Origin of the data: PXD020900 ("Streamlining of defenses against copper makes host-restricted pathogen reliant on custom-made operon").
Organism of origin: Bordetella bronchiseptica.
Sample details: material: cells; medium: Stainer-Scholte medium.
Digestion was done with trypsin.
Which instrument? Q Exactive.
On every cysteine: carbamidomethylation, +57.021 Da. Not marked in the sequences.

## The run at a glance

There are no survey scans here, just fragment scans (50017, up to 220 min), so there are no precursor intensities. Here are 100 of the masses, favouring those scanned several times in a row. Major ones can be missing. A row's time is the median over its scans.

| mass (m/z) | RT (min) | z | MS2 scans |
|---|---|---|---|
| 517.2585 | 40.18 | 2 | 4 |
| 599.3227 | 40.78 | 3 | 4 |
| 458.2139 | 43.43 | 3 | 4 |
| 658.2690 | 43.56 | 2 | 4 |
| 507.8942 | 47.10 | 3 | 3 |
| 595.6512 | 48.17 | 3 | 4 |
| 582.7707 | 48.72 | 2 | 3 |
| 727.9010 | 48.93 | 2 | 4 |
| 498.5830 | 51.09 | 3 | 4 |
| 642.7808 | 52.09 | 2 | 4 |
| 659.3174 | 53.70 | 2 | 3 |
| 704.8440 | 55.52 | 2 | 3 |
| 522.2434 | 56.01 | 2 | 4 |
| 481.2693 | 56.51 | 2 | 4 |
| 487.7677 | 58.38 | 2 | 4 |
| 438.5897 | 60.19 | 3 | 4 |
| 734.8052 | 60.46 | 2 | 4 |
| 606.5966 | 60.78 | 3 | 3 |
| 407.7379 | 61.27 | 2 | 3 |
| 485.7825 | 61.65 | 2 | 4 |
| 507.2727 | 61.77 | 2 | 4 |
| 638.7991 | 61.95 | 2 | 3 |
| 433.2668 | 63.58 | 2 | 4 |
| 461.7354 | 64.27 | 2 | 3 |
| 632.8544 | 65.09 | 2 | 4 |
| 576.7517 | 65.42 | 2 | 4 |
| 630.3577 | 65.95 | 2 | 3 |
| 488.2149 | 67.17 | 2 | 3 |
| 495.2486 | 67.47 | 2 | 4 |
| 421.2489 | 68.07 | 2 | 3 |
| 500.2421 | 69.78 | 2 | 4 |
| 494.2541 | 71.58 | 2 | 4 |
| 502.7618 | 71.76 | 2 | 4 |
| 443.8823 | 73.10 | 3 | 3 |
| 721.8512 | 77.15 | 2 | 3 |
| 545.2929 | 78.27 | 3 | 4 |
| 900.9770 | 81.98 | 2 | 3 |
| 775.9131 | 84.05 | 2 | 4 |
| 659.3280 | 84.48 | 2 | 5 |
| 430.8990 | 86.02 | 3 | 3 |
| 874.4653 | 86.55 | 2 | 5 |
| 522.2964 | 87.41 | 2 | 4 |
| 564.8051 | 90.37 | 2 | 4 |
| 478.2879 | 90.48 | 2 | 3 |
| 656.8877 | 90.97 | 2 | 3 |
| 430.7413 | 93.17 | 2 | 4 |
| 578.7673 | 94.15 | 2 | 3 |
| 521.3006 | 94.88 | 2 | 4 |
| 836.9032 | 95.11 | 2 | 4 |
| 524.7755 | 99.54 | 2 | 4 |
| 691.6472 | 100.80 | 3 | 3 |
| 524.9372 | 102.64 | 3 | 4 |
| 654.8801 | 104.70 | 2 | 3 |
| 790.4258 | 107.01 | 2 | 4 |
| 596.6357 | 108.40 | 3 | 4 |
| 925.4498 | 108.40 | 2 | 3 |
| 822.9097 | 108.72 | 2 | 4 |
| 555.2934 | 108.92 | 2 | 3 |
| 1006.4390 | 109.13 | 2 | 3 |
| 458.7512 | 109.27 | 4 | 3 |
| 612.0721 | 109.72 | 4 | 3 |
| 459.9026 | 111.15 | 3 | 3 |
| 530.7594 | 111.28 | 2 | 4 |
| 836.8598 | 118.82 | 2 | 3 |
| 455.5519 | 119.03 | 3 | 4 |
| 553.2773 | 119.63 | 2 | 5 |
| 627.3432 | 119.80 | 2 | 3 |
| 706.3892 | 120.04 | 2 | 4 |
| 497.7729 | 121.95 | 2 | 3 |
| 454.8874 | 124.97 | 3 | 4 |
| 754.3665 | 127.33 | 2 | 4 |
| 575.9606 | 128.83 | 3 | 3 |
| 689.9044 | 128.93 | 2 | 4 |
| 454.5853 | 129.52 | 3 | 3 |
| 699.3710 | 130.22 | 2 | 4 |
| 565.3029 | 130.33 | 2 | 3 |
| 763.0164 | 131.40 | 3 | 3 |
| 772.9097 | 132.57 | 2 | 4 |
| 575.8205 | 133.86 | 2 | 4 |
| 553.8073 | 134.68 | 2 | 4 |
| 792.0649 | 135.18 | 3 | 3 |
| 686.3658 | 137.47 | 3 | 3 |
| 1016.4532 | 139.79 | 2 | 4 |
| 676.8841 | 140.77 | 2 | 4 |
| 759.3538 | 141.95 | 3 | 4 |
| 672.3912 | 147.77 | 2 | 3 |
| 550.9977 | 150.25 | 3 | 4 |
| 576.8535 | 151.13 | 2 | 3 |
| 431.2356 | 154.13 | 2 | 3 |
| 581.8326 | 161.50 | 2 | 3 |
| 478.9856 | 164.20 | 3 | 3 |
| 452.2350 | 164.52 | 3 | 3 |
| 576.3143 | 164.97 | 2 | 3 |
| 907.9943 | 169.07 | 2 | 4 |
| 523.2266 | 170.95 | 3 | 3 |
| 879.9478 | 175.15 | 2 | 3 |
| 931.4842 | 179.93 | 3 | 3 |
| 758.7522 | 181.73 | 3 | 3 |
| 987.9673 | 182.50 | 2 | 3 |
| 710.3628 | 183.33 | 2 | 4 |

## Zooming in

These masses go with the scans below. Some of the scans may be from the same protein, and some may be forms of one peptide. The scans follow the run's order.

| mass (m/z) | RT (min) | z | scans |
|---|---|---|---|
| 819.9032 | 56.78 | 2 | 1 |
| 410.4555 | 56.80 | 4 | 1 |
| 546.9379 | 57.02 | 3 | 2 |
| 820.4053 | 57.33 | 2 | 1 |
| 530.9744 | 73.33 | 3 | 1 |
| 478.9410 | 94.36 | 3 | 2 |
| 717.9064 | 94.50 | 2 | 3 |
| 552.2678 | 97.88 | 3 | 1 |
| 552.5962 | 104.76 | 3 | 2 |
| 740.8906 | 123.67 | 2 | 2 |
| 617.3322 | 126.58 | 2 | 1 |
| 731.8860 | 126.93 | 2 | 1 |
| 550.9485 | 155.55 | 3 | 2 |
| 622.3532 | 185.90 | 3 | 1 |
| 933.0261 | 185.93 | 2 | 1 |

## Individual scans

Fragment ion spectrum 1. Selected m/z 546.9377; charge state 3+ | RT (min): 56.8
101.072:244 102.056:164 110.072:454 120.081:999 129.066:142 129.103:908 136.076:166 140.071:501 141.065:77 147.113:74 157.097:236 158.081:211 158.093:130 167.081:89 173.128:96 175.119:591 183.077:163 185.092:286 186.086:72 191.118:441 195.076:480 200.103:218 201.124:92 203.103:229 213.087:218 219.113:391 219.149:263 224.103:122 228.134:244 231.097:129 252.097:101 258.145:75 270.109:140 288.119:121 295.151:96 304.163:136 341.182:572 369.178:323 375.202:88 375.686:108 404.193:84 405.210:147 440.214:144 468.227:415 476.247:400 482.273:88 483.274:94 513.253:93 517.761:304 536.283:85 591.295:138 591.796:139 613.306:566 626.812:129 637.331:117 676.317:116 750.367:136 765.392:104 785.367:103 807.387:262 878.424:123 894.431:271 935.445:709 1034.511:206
Best hit: ETGVAFVGAGHHATER (confident)
Protein: Dinuclear metal center protein, YbgI family (L490_4691, A0ABR4RNV6)
Fragment matches: 101.072 [internal-GA-CO] | 102.056 [a1+] | 110.072 [Imm-H] | 120.081 [Imm-F] | 129.066 [internal-GA] | 129.103 [internal-GV-CO] | 157.097 [internal-GV] | 158.093 [y1-NH3+] | 175.119 [y1+] | 186.086 [internal-GAG] | 191.118 [internal-AF-CO] | 203.103 [a2+] | 213.087 [b2-H2O+] | 219.113 [internal-AF] | 228.134 [internal-GVA] | 231.097 [b2+] | 258.145 [internal-TGV] | 270.109 [b3-H2O+] | 288.119 [b3+] | 304.163 [y2+] | 369.178 [b4-H2O+] | 375.202 [internal-GVAF] | 375.686 [y6++] | 404.193 [y7++] | 405.210 [y3+] | 440.214 [b5-H2O+] | 468.227 [y9++] | 476.247 [y4+] | 517.761 [y10++] | 591.295 [y11++] | 591.796 [y11++ 13C] | 613.306 [y5+] | 626.812 [y12++] | 750.367 [y6+] | 807.387 [y7+] | 878.424 [y8+] | 935.445 [y9+] | 1034.511 [y10+]

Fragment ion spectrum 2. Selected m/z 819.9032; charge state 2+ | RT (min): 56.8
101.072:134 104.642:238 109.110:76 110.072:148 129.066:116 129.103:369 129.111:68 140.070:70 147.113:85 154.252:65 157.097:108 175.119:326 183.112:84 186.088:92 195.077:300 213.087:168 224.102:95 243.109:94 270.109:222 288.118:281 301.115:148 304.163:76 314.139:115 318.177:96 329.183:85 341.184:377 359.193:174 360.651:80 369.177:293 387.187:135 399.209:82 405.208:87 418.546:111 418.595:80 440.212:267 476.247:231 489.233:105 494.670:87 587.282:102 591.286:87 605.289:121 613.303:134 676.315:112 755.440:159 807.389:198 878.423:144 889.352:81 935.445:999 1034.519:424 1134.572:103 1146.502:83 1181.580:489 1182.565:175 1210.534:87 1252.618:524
The same neutral mass as scan 1, at another charge and at about the same time. Shared peaks include scan 1's y3+, y4+, y5+, y7+, y8+, y9+, y10+ and y11++.
Best hit: ETGVAFVGAGHHATER (confident)
Protein: Dinuclear metal center protein, YbgI family (L490_4691, A0ABR4RNV6)
Fragment matches: 101.072 [internal-GA-CO] | 110.072 [Imm-H] | 129.066 [internal-GA] | 129.103 [internal-GV-CO] | 157.097 [internal-GV] | 175.119 [y1+] | 186.088 [internal-GAG] | 213.087 [b2-H2O+] | 270.109 [b3-H2O+] | 288.118 [b3+] | 304.163 [y2+] | 329.183 [internal-TGVA] | 359.193 [a4+] | 369.177 [b4-H2O+] | 387.187 [b4+] | 405.208 [y3+] | 440.212 [b5-H2O+] | 476.247 [y4+] | 587.282 [b6-H2O+] | 591.286 [y11++] | 605.289 [b6+] | 613.303 [y5+] | 807.389 [y7+] | 878.423 [y8+] | 935.445 [y9+] | 1034.519 [y10+] | 1181.580 [y11+] | 1252.618 [y12+]

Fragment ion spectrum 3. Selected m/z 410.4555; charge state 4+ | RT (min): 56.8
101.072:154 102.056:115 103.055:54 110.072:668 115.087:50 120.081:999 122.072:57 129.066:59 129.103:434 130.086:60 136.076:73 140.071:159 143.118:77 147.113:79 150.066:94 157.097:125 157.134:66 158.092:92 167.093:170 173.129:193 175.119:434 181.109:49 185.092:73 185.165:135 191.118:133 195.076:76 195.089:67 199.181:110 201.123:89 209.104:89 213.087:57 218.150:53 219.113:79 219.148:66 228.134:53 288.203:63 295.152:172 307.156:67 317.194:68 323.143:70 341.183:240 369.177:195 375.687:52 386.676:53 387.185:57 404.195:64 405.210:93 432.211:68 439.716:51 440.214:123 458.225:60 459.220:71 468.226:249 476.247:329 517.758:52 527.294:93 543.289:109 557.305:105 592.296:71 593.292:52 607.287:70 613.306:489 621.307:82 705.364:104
Same neutral mass as scan 2, at another charge and at about the same time. Shared peaks include that scan's b4+, y1+, y3+, y4+ and y5+.
Best hit: ETGVAFVGAGHHATER (confident)
Protein: Dinuclear metal center protein, YbgI family (L490_4691, A0ABR4RNV6)
Fragment matches: 101.072 [internal-GA-CO] | 102.056 [a1+] | 110.072 [Imm-H] | 120.081 [Imm-F] | 129.066 [internal-GA] | 129.103 [internal-GV-CO] | 157.097 [internal-GV] | 158.092 [y1-NH3+] | 167.093 [internal-GH-CO] | 175.119 [y1+] | 181.109 [internal-HA-CO] | 191.118 [internal-AF-CO] | 195.089 [internal-GH] | 209.104 [internal-HA] | 213.087 [b2-H2O+] | 219.113 [internal-AF] | 228.134 [internal-GVA] | 307.156 [y5++] | 369.177 [b4-H2O+] | 375.687 [y6++] | 387.185 [b4+] | 404.195 [y7++] | 405.210 [y3+] | 439.716 [y8++] | 440.214 [b5-H2O+] | 458.225 [b5+] | 459.220 [y4-NH3+] | 468.226 [y9++] | 476.247 [y4+] | 517.758 [y10++] | 613.306 [y5+]

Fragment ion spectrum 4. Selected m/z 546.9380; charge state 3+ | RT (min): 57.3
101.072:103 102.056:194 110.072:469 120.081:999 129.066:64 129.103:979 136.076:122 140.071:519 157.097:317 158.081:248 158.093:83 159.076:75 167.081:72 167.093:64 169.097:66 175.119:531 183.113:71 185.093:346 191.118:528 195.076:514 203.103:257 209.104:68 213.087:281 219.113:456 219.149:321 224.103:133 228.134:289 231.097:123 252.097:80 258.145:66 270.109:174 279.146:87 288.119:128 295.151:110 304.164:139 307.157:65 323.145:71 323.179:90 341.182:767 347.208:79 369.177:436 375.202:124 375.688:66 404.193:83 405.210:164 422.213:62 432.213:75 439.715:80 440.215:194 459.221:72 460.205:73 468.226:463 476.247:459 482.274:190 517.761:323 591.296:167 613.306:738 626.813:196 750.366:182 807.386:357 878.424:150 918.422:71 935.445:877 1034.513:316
Same neutral mass as scan 2, in a different charge state and at about the same time. Shared peaks include that scan's y3+, y4+, y5+, y7+, y8+, y9+, y10+ and y11++.
Best hit: ETGVAFVGAGHHATER (confident)
Protein: Dinuclear metal center protein, YbgI family (L490_4691, A0ABR4RNV6)
Fragment matches: 101.072 [internal-GA-CO] | 102.056 [a1+] | 110.072 [Imm-H] | 120.081 [Imm-F] | 129.066 [internal-GA] | 129.103 [internal-GV-CO] | 157.097 [internal-GV] | 158.093 [y1-NH3+] | 159.076 [internal-TG] | 175.119 [y1+] | 191.118 [internal-AF-CO] | 203.103 [a2+] | 209.104 [internal-HA] | 213.087 [b2-H2O+] | 219.113 [internal-AF] | 228.134 [internal-GVA] | 231.097 [b2+] | 258.145 [internal-TGV] | 270.109 [b3-H2O+] | 288.119 [b3+] | 304.164 [y2+] | 307.157 [y5++] | 323.145 [internal-GAGH] | 369.177 [b4-H2O+] | 375.202 [internal-GVAF] | 375.688 [y6++] | 404.193 [y7++] | 405.210 [y3+] | 439.715 [y8++] | 440.215 [b5-H2O+] | 459.221 [y4-NH3+] | 468.226 [y9++] | 476.247 [y4+] | 517.761 [y10++] | 591.296 [y11++] | 613.306 [y5+] | 626.813 [y12++] | 750.366 [y6+] | 807.386 [y7+] | 878.424 [y8+] | 918.422 [y9-NH3+] | 935.445 [y9+] | 1034.513 [y10+]

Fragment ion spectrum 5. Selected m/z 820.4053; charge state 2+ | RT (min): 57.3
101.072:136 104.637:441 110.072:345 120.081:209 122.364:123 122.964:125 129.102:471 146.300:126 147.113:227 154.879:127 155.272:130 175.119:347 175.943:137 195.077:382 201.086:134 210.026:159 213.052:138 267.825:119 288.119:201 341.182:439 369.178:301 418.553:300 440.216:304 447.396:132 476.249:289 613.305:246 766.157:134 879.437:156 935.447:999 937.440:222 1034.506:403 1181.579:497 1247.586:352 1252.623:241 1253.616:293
Best hit: ETGVAFVGAGHHATER selected as M+1 (confident)
Protein: Dinuclear metal center protein, YbgI family (L490_4691, A0ABR4RNV6)
Fragment matches: 110.072 [Imm-H] | 120.081 [Imm-F] | 175.119 [y1+] | 288.119 [b3+] | 369.178 [b4-H2O+] | 440.216 [b5-H2O+] | 476.249 [y4+] | 613.305 [y5+] | 935.447 [y9+] | 1034.506 [y10+] | 1181.579 [y11+] | 1252.623 [y12+]

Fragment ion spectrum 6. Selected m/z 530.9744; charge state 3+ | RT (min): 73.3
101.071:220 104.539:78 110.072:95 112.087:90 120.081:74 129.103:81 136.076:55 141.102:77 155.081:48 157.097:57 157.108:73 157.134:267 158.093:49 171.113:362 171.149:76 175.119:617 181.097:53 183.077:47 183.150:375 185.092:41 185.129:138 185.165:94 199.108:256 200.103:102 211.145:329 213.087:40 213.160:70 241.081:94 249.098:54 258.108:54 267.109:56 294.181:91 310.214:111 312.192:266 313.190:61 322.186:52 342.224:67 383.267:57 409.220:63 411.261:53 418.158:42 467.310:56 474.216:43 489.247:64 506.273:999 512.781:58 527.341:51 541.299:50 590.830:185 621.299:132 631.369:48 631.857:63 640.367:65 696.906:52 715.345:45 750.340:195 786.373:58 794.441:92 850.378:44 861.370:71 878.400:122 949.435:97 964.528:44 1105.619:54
Best hit: TPLVVGEPDRPVRR (confident)
Protein: Dinuclear metal center protein, YbgI family (L490_4691, A0ABR4RNV6)
Fragment matches: 112.087 [Imm-R-NH3] | 157.108 [y1-H2O+] | 158.093 [y1-NH3+] | 171.113 [a2+] | 175.119 [y1+] | 181.097 [b2-H2O+] | 199.108 [b2+] | 294.181 [b3-H2O+] | 310.214 [internal-PLV] | 312.192 [b3+] | 342.224 [y5++] | 383.267 [a4+] | 411.261 [b4+] | 512.781 [y8++] | 527.341 [y4+] | 541.299 [y9++] | 590.830 [y10++] | 631.857 [y11-NH3++] | 640.367 [y11++] | 696.906 [y12++]
Another precursor seems to contribute: LAQEDPSFR, charge 2, m/z 531.76; its peaks: 185.129 [b2+] | 322.186 [y2+] | 409.220 [y3+] | 506.273 [y4+] | 621.299 [y5+] | 750.340 [y6+] | 878.400 [y7+] | 949.435 [y8+]

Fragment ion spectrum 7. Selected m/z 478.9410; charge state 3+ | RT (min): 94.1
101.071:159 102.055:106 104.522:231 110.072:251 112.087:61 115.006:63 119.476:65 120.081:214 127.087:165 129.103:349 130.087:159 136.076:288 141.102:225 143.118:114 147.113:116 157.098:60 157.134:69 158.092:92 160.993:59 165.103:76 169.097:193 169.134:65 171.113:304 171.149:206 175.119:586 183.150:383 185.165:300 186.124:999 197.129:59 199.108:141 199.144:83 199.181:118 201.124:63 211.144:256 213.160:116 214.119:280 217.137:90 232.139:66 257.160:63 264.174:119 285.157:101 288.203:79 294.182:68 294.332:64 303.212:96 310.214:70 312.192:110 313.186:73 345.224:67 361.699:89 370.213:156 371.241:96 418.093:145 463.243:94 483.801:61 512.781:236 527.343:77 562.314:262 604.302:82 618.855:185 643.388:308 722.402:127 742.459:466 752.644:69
Compared with scan 6, the neutral mass is about 156.10 Da lighter. Recurring here: that scan's b2+, b3+ and y1+. Moved by the same mass, divided by the ion's charge: that scan's y4+ to 371.241 (y3+ here), y5++ to 264.174 (y4++ here), y9++ to 463.243 (y8++ here), y10++ to 512.781 (y9++ here), y11++ to 562.314 (y10++ here).
Best hit: TPLVVGEPDRPVR (confident)
Protein: Dinuclear metal center protein, YbgI family (L490_4691, A0ABR4RNV6)
Fragment matches: 102.055 [Imm-E] | 112.087 [Imm-R-NH3] | 158.092 [y1-NH3+] | 171.113 [a2+] | 175.119 [y1+] | 186.124 [y3++] | 199.108 [b2+] | 257.160 [y2-NH3+] | 264.174 [y4++] | 294.182 [b3-H2O+] | 310.214 [internal-PLV] | 312.192 [b3+] | 361.699 [y6-NH3++] | 370.213 [y6++] | 371.241 [y3+] | 463.243 [y8++] | 512.781 [y9++] | 527.343 [y4+] | 562.314 [y10++] | 618.855 [y11++] | 722.402 [y6-NH3+]

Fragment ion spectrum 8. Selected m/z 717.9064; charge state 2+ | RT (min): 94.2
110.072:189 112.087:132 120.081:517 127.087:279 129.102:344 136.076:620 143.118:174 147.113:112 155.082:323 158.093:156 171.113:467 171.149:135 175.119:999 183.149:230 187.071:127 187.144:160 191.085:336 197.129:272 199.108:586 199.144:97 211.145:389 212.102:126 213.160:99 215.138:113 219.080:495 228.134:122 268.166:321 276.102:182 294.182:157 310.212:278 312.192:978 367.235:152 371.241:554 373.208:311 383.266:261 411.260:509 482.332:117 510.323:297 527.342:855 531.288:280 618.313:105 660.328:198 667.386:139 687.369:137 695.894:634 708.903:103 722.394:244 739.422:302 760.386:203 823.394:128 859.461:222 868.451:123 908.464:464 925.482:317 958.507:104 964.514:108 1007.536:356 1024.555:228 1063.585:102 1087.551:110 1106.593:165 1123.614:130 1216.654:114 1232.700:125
The same neutral mass as scan 7, at another charge and at about the same time. The peaks in common include that scan's b2+, b3+, y1+, y3+ and y4+.
Best hit: TPLVVGEPDRPVR (confident)
Protein: Dinuclear metal center protein, YbgI family (L490_4691, A0ABR4RNV6)
Fragment matches: 112.087 [Imm-R-NH3] | 158.093 [y1-NH3+] | 171.113 [a2+] | 171.149 [internal-VV-CO] | 175.119 [y1+] | 183.149 [internal-PL-CO] | 187.071 [internal-GE] | 197.129 [internal-PV] | 199.108 [b2+] | 199.144 [internal-VV] | 211.145 [internal-PL] | 213.160 [internal-LV] | 294.182 [b3-H2O+] | 310.212 [internal-PLV] | 312.192 [b3+] | 371.241 [y3+] | 383.266 [a4+] | 411.260 [b4+] | 482.332 [a5+] | 510.323 [b5+] | 527.342 [y4+] | 667.386 [y12++] | 708.903 [precursor-H2O++] | 722.394 [y6-NH3+] | 739.422 [y6+] | 908.464 [b9+] | 925.482 [y8+] | 1007.536 [y9-NH3+] | 1024.555 [y9+] | 1106.593 [y10-NH3+] | 1123.614 [y10+]
Another precursor seems to contribute: M[Oxidation]AGAEVVAAASSPEK, charge 2, m/z 717.35; its peaks: 147.113 [y1+] | 219.080 [b2+] | 276.102 [b3+] | 373.208 [y3+] | 618.313 [y6+] | 760.386 [y8+]

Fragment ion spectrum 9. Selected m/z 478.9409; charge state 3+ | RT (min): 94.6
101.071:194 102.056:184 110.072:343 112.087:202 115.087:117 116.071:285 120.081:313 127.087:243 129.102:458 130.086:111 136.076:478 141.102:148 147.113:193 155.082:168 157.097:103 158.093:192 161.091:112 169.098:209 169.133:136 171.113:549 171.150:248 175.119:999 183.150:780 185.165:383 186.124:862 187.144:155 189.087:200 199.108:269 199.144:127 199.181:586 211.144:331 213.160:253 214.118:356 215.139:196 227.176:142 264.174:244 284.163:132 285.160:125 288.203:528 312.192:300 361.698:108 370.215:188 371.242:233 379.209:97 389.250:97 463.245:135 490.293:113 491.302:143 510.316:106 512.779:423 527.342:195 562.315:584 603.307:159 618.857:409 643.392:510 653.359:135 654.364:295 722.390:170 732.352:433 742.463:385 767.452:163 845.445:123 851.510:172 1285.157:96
Same precursor as scan 7. Shared peaks include scan 7's y3++, y4+, y4++, y6++, y8++, y9++, y10++ and y11++.
Best hit: TPLVVGEPDRPVR (confident)
Protein: Dinuclear metal center protein, YbgI family (L490_4691, A0ABR4RNV6)
Fragment matches: 102.056 [Imm-E] | 112.087 [Imm-R-NH3] | 158.093 [y1-NH3+] | 171.113 [a2+] | 175.119 [y1+] | 186.124 [y3++] | 199.108 [b2+] | 264.174 [y4++] | 312.192 [b3+] | 361.698 [y6-NH3++] | 370.215 [y6++] | 371.242 [y3+] | 463.245 [y8++] | 510.316 [y4-NH3+] | 512.779 [y9++] | 527.342 [y4+] | 562.315 [y10++] | 618.857 [y11++] | 722.390 [y6-NH3+]

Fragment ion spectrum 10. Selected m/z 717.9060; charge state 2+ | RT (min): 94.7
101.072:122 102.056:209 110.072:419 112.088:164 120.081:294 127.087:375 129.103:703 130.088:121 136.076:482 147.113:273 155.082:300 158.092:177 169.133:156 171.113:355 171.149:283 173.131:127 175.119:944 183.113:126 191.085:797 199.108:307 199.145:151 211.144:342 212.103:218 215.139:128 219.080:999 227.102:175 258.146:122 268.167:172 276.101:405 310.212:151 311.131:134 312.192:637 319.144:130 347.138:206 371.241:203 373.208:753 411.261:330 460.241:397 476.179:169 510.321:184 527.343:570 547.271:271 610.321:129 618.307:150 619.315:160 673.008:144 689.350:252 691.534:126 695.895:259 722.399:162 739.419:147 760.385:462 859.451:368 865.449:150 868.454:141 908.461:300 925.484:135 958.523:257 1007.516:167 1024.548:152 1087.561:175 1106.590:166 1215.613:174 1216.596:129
The same precursor as scan 8. The peaks in common include that scan's b4+, b9+, y1+, y3+, y4+, y6+, y8+ and y9+.
Best hit: TPLVVGEPDRPVR (confident)
Protein: Dinuclear metal center protein, YbgI family (L490_4691, A0ABR4RNV6)
Fragment matches: 102.056 [Imm-E] | 112.088 [Imm-R-NH3] | 158.092 [y1-NH3+] | 171.113 [a2+] | 175.119 [y1+] | 199.108 [b2+] | 310.212 [internal-PLV] | 312.192 [b3+] | 371.241 [y3+] | 411.261 [b4+] | 527.343 [y4+] | 722.399 [y6-NH3+] | 739.419 [y6+] | 868.454 [y7+] | 908.461 [b9+] | 925.484 [y8+] | 1007.516 [y9-NH3+] | 1024.548 [y9+] | 1106.590 [y10-NH3+]
Another precursor seems to contribute: M[Oxidation]AGAEVVAAASSPEK, charge 2, m/z 717.35; its peaks: 147.113 [y1+] | 219.080 [b2+] | 276.101 [b3+] | 347.138 [b4+] | 373.208 [y3+] | 460.241 [y4+] | 476.179 [b5+] | 547.271 [y5+] | 618.307 [y6+] | 689.350 [y7+] | 760.385 [y8+] | 859.451 [y9+] | 958.523 [y10+] | 1087.561 [y11+]

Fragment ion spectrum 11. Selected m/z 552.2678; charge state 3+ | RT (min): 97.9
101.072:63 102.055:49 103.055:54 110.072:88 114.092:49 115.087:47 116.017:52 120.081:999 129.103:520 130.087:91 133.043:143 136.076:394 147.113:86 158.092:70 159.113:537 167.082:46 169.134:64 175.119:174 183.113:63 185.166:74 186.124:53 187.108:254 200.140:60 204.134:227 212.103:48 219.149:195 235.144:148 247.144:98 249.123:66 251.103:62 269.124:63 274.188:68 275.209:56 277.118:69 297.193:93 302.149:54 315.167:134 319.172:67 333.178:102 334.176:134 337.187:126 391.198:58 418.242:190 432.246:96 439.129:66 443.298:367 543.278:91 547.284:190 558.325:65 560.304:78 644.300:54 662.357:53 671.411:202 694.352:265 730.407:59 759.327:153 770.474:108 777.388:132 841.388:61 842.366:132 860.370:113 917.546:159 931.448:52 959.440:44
Best hit: FKDYCPNGLQVEGK (confident)
Protein: Dinuclear metal center protein, YbgI family (L490_4691, A0ABR4RNV6)
Fragment matches: 101.072 [Imm-Q] | 102.055 [Imm-E] | 120.081 [Imm-F] | 129.103 [y1-H2O+] | 130.087 [y1-NH3+] | 133.043 [Imm-C(cam)] | 136.076 [Imm-Y] | 147.113 [y1+] | 186.124 [y2-H2O+] | 187.108 [y2-NH3+] | 204.134 [y2+] | 269.124 [b4-NH3++] | 315.167 [y3-H2O+] | 333.178 [y3+] | 391.198 [b3+] | 432.246 [y4+] | 439.129 [internal-DYC] | 543.278 [y5-NH3+] | 560.304 [y5+] | 730.407 [y7+]
Another precursor seems to contribute: VRDTGDDTVFEVSGR, charge 3, m/z 551.60; its peaks: 175.119 [y1+] | 319.172 [y3+] | 418.242 [y4+] | 547.284 [y5+] | 644.300 [b6+] | 694.352 [y6+] | 759.327 [b7+] | 860.370 [b8+] | 959.440 [b9+]

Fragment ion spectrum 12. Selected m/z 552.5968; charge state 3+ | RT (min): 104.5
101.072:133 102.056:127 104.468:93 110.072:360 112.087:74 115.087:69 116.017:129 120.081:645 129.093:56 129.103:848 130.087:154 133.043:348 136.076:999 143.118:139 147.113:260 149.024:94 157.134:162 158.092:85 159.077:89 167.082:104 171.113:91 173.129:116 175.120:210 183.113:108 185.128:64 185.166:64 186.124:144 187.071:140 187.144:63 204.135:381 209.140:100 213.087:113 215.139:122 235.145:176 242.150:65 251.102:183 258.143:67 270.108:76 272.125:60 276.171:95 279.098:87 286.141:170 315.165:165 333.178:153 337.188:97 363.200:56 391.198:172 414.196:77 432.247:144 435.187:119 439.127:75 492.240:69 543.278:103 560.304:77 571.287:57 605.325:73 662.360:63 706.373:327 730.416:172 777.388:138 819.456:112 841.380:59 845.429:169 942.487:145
Against scan 11, the neutral mass is about 0.99 Da heavier. Shared peaks include scan 11's b3+, y1+, y2+, y3+, y4+, y5+ and y7+.
Best hit: FKDYCPN[Deamidated]GLQVEGK (confident)
Protein: Dinuclear metal center protein, YbgI family (L490_4691, A0ABR4RNV6)
Fragment matches: 101.072 [Imm-Q] | 102.056 [Imm-E] | 120.081 [Imm-F] | 129.103 [y1-H2O+] | 130.087 [y1-NH3+] | 133.043 [Imm-C(cam)] | 136.076 [Imm-Y] | 147.113 [y1+] | 186.124 [y2-H2O+] | 204.135 [y2+] | 270.108 [internal-PN[Deamidated]G] | 276.171 [b2+] | 286.141 [internal-N[Deamidated]GL] | 315.165 [y3-H2O+] | 333.178 [y3+] | 363.200 [a3+] | 391.198 [b3+] | 414.196 [internal-N[Deamidated]GLQ] | 432.247 [y4+] | 439.127 [internal-DYC] | 543.278 [y5-NH3+] | 560.304 [y5+] | 730.416 [y7+] | 845.429 [y8+] | 942.487 [y9+]

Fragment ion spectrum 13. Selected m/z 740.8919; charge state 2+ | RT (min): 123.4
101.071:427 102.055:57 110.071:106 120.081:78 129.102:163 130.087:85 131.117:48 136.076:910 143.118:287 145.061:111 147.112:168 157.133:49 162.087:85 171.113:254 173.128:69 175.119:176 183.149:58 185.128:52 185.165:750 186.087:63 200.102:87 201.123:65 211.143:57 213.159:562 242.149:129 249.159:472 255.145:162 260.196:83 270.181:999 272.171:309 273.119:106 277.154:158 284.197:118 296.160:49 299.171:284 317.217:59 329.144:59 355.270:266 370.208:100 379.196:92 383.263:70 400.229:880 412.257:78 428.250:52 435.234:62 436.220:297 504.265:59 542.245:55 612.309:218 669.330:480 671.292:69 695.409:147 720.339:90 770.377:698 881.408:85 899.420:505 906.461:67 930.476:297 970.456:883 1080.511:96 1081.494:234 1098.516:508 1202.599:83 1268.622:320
Best hit: VLGLQAETGPDGAPR (confident)
Protein: Dinuclear metal center protein, YbgI family (L490_4691, A0ABR4RNV6)
Fragment matches: 101.071 [Imm-Q] | 102.055 [Imm-E] | 143.118 [internal-LG-CO] | 171.113 [internal-LG] | 175.119 [y1+] | 185.165 [a2+] | 200.102 [internal-QA] | 213.159 [b2+] | 242.149 [internal-LQ] | 255.145 [y2-NH3+] | 270.181 [b3+] | 272.171 [y2+] | 284.197 [internal-LGL] | 299.171 [internal-GLQ] | 329.144 [internal-QAE] | 355.270 [a4+] | 370.208 [internal-GLQA] | 383.263 [b4+] | 400.229 [y4+] | 412.257 [internal-LGLQ] | 612.309 [y6+] | 669.330 [y7+] | 770.377 [y8+] | 881.408 [y9-H2O+] | 899.420 [y9+] | 970.456 [y10+] | 1080.511 [y11-H2O+] | 1081.494 [y11-NH3+] | 1098.516 [y11+] | 1268.622 [y13+]

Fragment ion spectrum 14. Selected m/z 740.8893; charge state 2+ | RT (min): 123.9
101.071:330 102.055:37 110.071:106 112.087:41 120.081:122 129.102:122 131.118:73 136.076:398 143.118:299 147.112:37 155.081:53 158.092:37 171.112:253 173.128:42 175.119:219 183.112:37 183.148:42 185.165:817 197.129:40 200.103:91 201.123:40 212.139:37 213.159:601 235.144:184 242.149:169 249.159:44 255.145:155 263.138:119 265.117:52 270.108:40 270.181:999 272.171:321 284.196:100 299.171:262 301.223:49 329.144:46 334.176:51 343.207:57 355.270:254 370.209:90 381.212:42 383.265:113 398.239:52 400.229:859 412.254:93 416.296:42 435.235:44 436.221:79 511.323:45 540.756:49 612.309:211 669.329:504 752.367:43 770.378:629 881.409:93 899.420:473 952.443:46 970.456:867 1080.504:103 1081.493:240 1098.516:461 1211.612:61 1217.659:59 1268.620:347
Same precursor as scan 13. Shared peaks include scan 13's y4+, y6+, y7+, y8+, y9+, y10+, y11+ and y13+.
Best hit: VLGLQAETGPDGAPR (confident)
Protein: Dinuclear metal center protein, YbgI family (L490_4691, A0ABR4RNV6)
Fragment matches: 101.071 [Imm-Q] | 102.055 [Imm-E] | 112.087 [Imm-R-NH3] | 143.118 [internal-LG-CO] | 155.081 [internal-GP] | 158.092 [y1-NH3+] | 171.112 [internal-LG] | 175.119 [y1+] | 185.165 [a2+] | 200.103 [internal-QA] | 213.159 [b2+] | 242.149 [internal-LQ] | 255.145 [y2-NH3+] | 270.108 [internal-GPD] | 270.181 [b3+] | 272.171 [y2+] | 284.196 [internal-LGL] | 299.171 [internal-GLQ] | 329.144 [internal-QAE] | 343.207 [y3+] | 355.270 [a4+] | 370.209 [internal-GLQA] | 383.265 [b4+] | 400.229 [y4+] | 412.254 [internal-LGLQ] | 511.323 [b5+] | 540.756 [y11-H2O++] | 612.309 [y6+] | 669.329 [y7+] | 752.367 [y8-H2O+] | 770.378 [y8+] | 881.409 [y9-H2O+] | 899.420 [y9+] | 952.443 [y10-H2O+] | 970.456 [y10+] | 1080.504 [y11-H2O+] | 1081.493 [y11-NH3+] | 1098.516 [y11+] | 1268.620 [y13+]

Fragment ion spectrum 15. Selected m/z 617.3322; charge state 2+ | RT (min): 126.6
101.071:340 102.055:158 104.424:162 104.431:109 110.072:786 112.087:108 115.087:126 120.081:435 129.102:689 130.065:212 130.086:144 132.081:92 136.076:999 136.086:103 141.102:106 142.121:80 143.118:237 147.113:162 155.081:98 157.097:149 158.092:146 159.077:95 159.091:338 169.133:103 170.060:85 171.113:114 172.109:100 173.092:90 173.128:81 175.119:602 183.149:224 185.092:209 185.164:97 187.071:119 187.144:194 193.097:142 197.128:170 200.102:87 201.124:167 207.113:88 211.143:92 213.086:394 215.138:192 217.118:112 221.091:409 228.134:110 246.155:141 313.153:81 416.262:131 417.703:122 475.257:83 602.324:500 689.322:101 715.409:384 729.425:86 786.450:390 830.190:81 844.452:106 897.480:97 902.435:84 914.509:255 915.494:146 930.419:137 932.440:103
Best hit: YGVQALGEAVAR (confident)
Protein: Dinuclear metal center protein, YbgI family (L490_4691, A0ABR4RNV6)
Fragment matches: 101.071 [Imm-Q] | 102.055 [Imm-E] | 112.087 [Imm-R-NH3] | 136.076 [Imm-Y] | 158.092 [y1-NH3+] | 175.119 [y1+] | 193.097 [a2+] | 221.091 [b2+] | 246.155 [y2+] | 416.262 [y4+] | 602.324 [y6+] | 715.409 [y7+] | 786.450 [y8+] | 897.480 [y9-NH3+] | 914.509 [y9+]

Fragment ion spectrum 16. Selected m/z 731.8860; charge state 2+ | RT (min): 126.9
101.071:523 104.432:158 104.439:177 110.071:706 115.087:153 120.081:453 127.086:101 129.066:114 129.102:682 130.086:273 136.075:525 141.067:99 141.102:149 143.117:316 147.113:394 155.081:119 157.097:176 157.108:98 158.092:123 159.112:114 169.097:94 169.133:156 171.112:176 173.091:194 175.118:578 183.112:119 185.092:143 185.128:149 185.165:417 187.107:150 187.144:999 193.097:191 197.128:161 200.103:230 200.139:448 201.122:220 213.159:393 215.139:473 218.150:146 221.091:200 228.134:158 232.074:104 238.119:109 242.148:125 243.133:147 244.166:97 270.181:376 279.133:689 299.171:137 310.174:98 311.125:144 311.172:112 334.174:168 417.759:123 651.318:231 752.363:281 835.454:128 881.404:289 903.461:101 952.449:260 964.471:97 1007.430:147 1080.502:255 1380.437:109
Against scan 14, the neutral mass is about 18.01 Da lighter. The peaks in common include scan 14's b2+, b3+ and y1+. Moved by the same mass: scan 14's y7+ to 651.318, y8+ to 752.363, y9+ to 881.404, y10+ to 952.449, y11+ to 1080.502.
Best hit: VLGLQAETGPD[Dehydrated]GAPR (likely)
Protein: Dinuclear metal center protein, YbgI family (L490_4691, A0ABR4RNV6), if the peptide is right
Fragment matches: 101.071 [Imm-Q] | 157.108 [y1-H2O+] | 158.092 [y1-NH3+] | 175.118 [y1+] | 185.165 [a2+] | 213.159 [b2+] | 270.181 [b3+] | 299.171 [internal-GLQ] | 651.318 [y7+] | 752.363 [y8+] | 881.404 [y9+] | 952.449 [y10+] | 1080.502 [y11+]

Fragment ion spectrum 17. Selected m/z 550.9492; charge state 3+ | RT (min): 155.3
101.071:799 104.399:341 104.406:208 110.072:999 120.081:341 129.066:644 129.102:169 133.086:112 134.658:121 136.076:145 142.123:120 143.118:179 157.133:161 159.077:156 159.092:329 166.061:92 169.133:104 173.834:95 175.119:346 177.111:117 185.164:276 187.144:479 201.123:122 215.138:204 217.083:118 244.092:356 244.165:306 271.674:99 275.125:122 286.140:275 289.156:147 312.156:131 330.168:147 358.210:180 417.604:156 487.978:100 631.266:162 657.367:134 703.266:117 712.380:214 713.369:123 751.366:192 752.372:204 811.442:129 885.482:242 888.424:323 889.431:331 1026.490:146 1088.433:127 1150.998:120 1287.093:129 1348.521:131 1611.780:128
Best hit: GADAVLVHHGWFWR (probable)
Protein: Dinuclear metal center protein, YbgI family (L490_4691, A0ABR4RNV6)
Fragment matches: 101.071 [a2+] | 110.072 [Imm-H] | 120.081 [Imm-F] | 129.066 [b2+] | 159.092 [Imm-W] | 175.119 [y1+] | 244.092 [b3+] | 286.140 [internal-DAV] | 751.366 [y5+] | 888.424 [y6+] | 889.431 [y6+ 13C]

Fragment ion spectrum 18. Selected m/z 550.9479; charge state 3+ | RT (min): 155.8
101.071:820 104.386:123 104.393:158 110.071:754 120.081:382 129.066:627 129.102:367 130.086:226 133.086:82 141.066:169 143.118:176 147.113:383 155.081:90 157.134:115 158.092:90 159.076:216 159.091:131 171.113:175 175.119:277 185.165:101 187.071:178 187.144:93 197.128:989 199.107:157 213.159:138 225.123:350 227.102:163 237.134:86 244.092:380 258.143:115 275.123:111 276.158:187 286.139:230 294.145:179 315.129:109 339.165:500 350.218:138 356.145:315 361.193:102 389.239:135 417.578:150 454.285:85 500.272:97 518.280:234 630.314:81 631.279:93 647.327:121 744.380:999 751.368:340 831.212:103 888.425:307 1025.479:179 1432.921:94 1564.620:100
The same precursor as scan 17. Shared peaks include that scan's b2+, b3+, y1+, y5+ and y6+.
Best hit: GADAVLVHHGWFWR (confident)
Protein: Dinuclear metal center protein, YbgI family (L490_4691, A0ABR4RNV6)
Fragment matches: 101.071 [a2+] | 110.071 [Imm-H] | 120.081 [Imm-F] | 129.066 [b2+] | 158.092 [y1-NH3+] | 159.091 [Imm-W] | 175.119 [y1+] | 244.092 [b3+] | 286.139 [internal-DAV] | 315.129 [b4+] | 339.165 [y4-NH3++] | 350.218 [internal-LVH] | 361.193 [y2+] | 751.368 [y5+] | 888.425 [y6+] | 1025.479 [y7+]

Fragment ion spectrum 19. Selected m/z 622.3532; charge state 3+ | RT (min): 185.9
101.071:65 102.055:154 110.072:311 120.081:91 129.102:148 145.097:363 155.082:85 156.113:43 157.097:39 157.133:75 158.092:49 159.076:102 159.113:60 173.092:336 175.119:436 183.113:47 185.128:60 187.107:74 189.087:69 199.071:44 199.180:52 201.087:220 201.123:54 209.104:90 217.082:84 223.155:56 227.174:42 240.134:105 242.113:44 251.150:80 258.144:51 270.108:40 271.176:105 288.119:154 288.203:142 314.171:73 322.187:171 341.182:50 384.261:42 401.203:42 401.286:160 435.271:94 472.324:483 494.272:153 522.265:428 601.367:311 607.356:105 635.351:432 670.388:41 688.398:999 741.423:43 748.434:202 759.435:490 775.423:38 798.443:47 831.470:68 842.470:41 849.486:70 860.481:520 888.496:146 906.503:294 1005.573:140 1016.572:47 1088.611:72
Best hit: AEIAHIITGVTASEALLR (confident)
Protein: Dinuclear metal center protein, YbgI family (L490_4691, A0ABR4RNV6)
Fragment matches: 102.055 [Imm-E] | 110.072 [Imm-H] | 129.102 [internal-GV-CO] | 157.097 [internal-GV] | 157.133 [internal-IA-CO] | 158.092 [y1-NH3+] | 159.076 [internal-TG] | 173.092 [a2+] | 175.119 [y1+] | 183.113 [internal-VT-H2O] | 185.128 [internal-IA] | 189.087 [internal-SE-CO] | 199.071 [internal-SE-H2O] | 199.180 [internal-II-CO] | 201.087 [b2+] | 201.123 [internal-VT] | 209.104 [internal-AH] | 217.082 [internal-SE] | 223.155 [internal-HI-CO] | 227.174 [internal-II] | 240.134 [internal-TGV-H2O] | 251.150 [internal-HI] | 258.144 [internal-TGV] | 270.108 [internal-ASE-H2O] | 271.176 [y2-NH3+] | 288.119 [internal-ASE] | 288.203 [y2+] | 314.171 [b3+] | 322.187 [internal-IAH] | 384.261 [y3-NH3+] | 401.203 [internal-SEAL] | 401.286 [y3+] | 435.271 [internal-IAHI] | 472.324 [y4+] | 494.272 [a5+] | 522.265 [b5+] | 601.367 [y5+] | 607.356 [a6+] | 635.351 [b6+] | 670.388 [y6-H2O+] | 688.398 [y6+] | 741.423 [y7-H2O+] | 748.434 [b7+] | 759.435 [y7+] | 831.470 [b8-H2O+] | 842.470 [y8-H2O+] | 849.486 [b8+] | 860.481 [y8+] | 888.496 [b9-H2O+] | 906.503 [b9+] | 1005.573 [b10+] | 1016.572 [y10+] | 1088.611 [b11-H2O+]

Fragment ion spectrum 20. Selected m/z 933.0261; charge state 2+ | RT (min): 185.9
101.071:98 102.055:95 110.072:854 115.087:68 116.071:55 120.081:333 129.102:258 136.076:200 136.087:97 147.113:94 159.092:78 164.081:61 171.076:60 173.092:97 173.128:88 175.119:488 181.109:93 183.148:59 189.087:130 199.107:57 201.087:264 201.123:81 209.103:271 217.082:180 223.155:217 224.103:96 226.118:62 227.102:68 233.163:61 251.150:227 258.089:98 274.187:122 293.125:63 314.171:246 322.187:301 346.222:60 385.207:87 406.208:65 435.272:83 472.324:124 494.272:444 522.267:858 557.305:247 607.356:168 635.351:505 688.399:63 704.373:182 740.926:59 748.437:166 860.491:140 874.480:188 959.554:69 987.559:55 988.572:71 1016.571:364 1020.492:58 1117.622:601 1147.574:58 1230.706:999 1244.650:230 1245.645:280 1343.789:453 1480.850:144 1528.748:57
Same neutral mass as scan 19, in a different charge state and at about the same time. Recurring here: scan 19's b5+, b6+, b7+, y1+, y4+, y6+, y8+ and y10+.
Best hit: AEIAHIITGVTASEALLR (confident)
Protein: Dinuclear metal center protein, YbgI family (L490_4691, A0ABR4RNV6)
Fragment matches: 102.055 [Imm-E] | 110.072 [Imm-H] | 173.092 [a2+] | 173.128 [internal-VT-CO] | 175.119 [y1+] | 181.109 [internal-AH-CO] | 189.087 [internal-SE-CO] | 201.087 [b2+] | 201.123 [internal-VT] | 209.103 [internal-AH] | 217.082 [internal-SE] | 223.155 [internal-HI-CO] | 251.150 [internal-HI] | 314.171 [b3+] | 322.187 [internal-IAH] | 385.207 [b4+] | 435.272 [internal-IAHI] | 472.324 [y4+] | 494.272 [a5+] | 522.267 [b5+] | 607.356 [a6+] | 635.351 [b6+] | 688.399 [y6+] | 740.926 [y14++] | 748.437 [b7+] | 860.491 [y8+] | 959.554 [y9+] | 987.559 [b10-H2O+] | 1016.571 [y10+] | 1117.622 [y11+] | 1230.706 [y12+] | 1343.789 [y13+] | 1480.850 [y14+]

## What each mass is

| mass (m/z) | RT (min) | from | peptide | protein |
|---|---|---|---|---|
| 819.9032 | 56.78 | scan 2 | ETGVAFVGAGHHATER | Dinuclear metal center protein, YbgI family (A0ABR4RNV6) |
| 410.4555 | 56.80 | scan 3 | ETGVAFVGAGHHATER | Dinuclear metal center protein, YbgI family (A0ABR4RNV6) |
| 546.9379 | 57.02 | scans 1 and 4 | ETGVAFVGAGHHATER | Dinuclear metal center protein, YbgI family (A0ABR4RNV6) |
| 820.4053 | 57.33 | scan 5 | ETGVAFVGAGHHATER selected as M+1 | Dinuclear metal center protein, YbgI family (A0ABR4RNV6) |
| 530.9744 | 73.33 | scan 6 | TPLVVGEPDRPVRR | Dinuclear metal center protein, YbgI family (A0ABR4RNV6) |
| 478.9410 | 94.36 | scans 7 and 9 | TPLVVGEPDRPVR | Dinuclear metal center protein, YbgI family (A0ABR4RNV6) |
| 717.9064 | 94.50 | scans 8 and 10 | TPLVVGEPDRPVR | Dinuclear metal center protein, YbgI family (A0ABR4RNV6) |
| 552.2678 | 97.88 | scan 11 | FKDYCPNGLQVEGK | Dinuclear metal center protein, YbgI family (A0ABR4RNV6) |
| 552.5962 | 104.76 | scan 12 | FKDYCPN[Deamidated]GLQVEGK | Dinuclear metal center protein, YbgI family (A0ABR4RNV6) |
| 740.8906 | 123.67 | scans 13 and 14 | VLGLQAETGPDGAPR | Dinuclear metal center protein, YbgI family (A0ABR4RNV6) |
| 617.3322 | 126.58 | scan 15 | YGVQALGEAVAR | Dinuclear metal center protein, YbgI family (A0ABR4RNV6) |
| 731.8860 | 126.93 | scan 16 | VLGLQAETGPD[Dehydrated]GAPR (uncertain) | Dinuclear metal center protein, YbgI family (A0ABR4RNV6), if the peptide is right |
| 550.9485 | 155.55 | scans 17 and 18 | GADAVLVHHGWFWR | Dinuclear metal center protein, YbgI family (A0ABR4RNV6) |
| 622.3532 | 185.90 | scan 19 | AEIAHIITGVTASEALLR | Dinuclear metal center protein, YbgI family (A0ABR4RNV6) |
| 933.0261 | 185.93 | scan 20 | AEIAHIITGVTASEALLR | Dinuclear metal center protein, YbgI family (A0ABR4RNV6) |

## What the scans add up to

- Scans 1, 2, 3, 4, 5, 6, 7, 8, 9, 10, 11, 12, 13, 14, 15, 17, 18, 19 and 20: 8 peptides of Dinuclear metal center protein, YbgI family (L490_4691, A0ABR4RNV6). These scans cover residues 22-53, 59-72, 118-132, 165-178 and 216-243 of its 258 residues. Scan 16 may belong here too.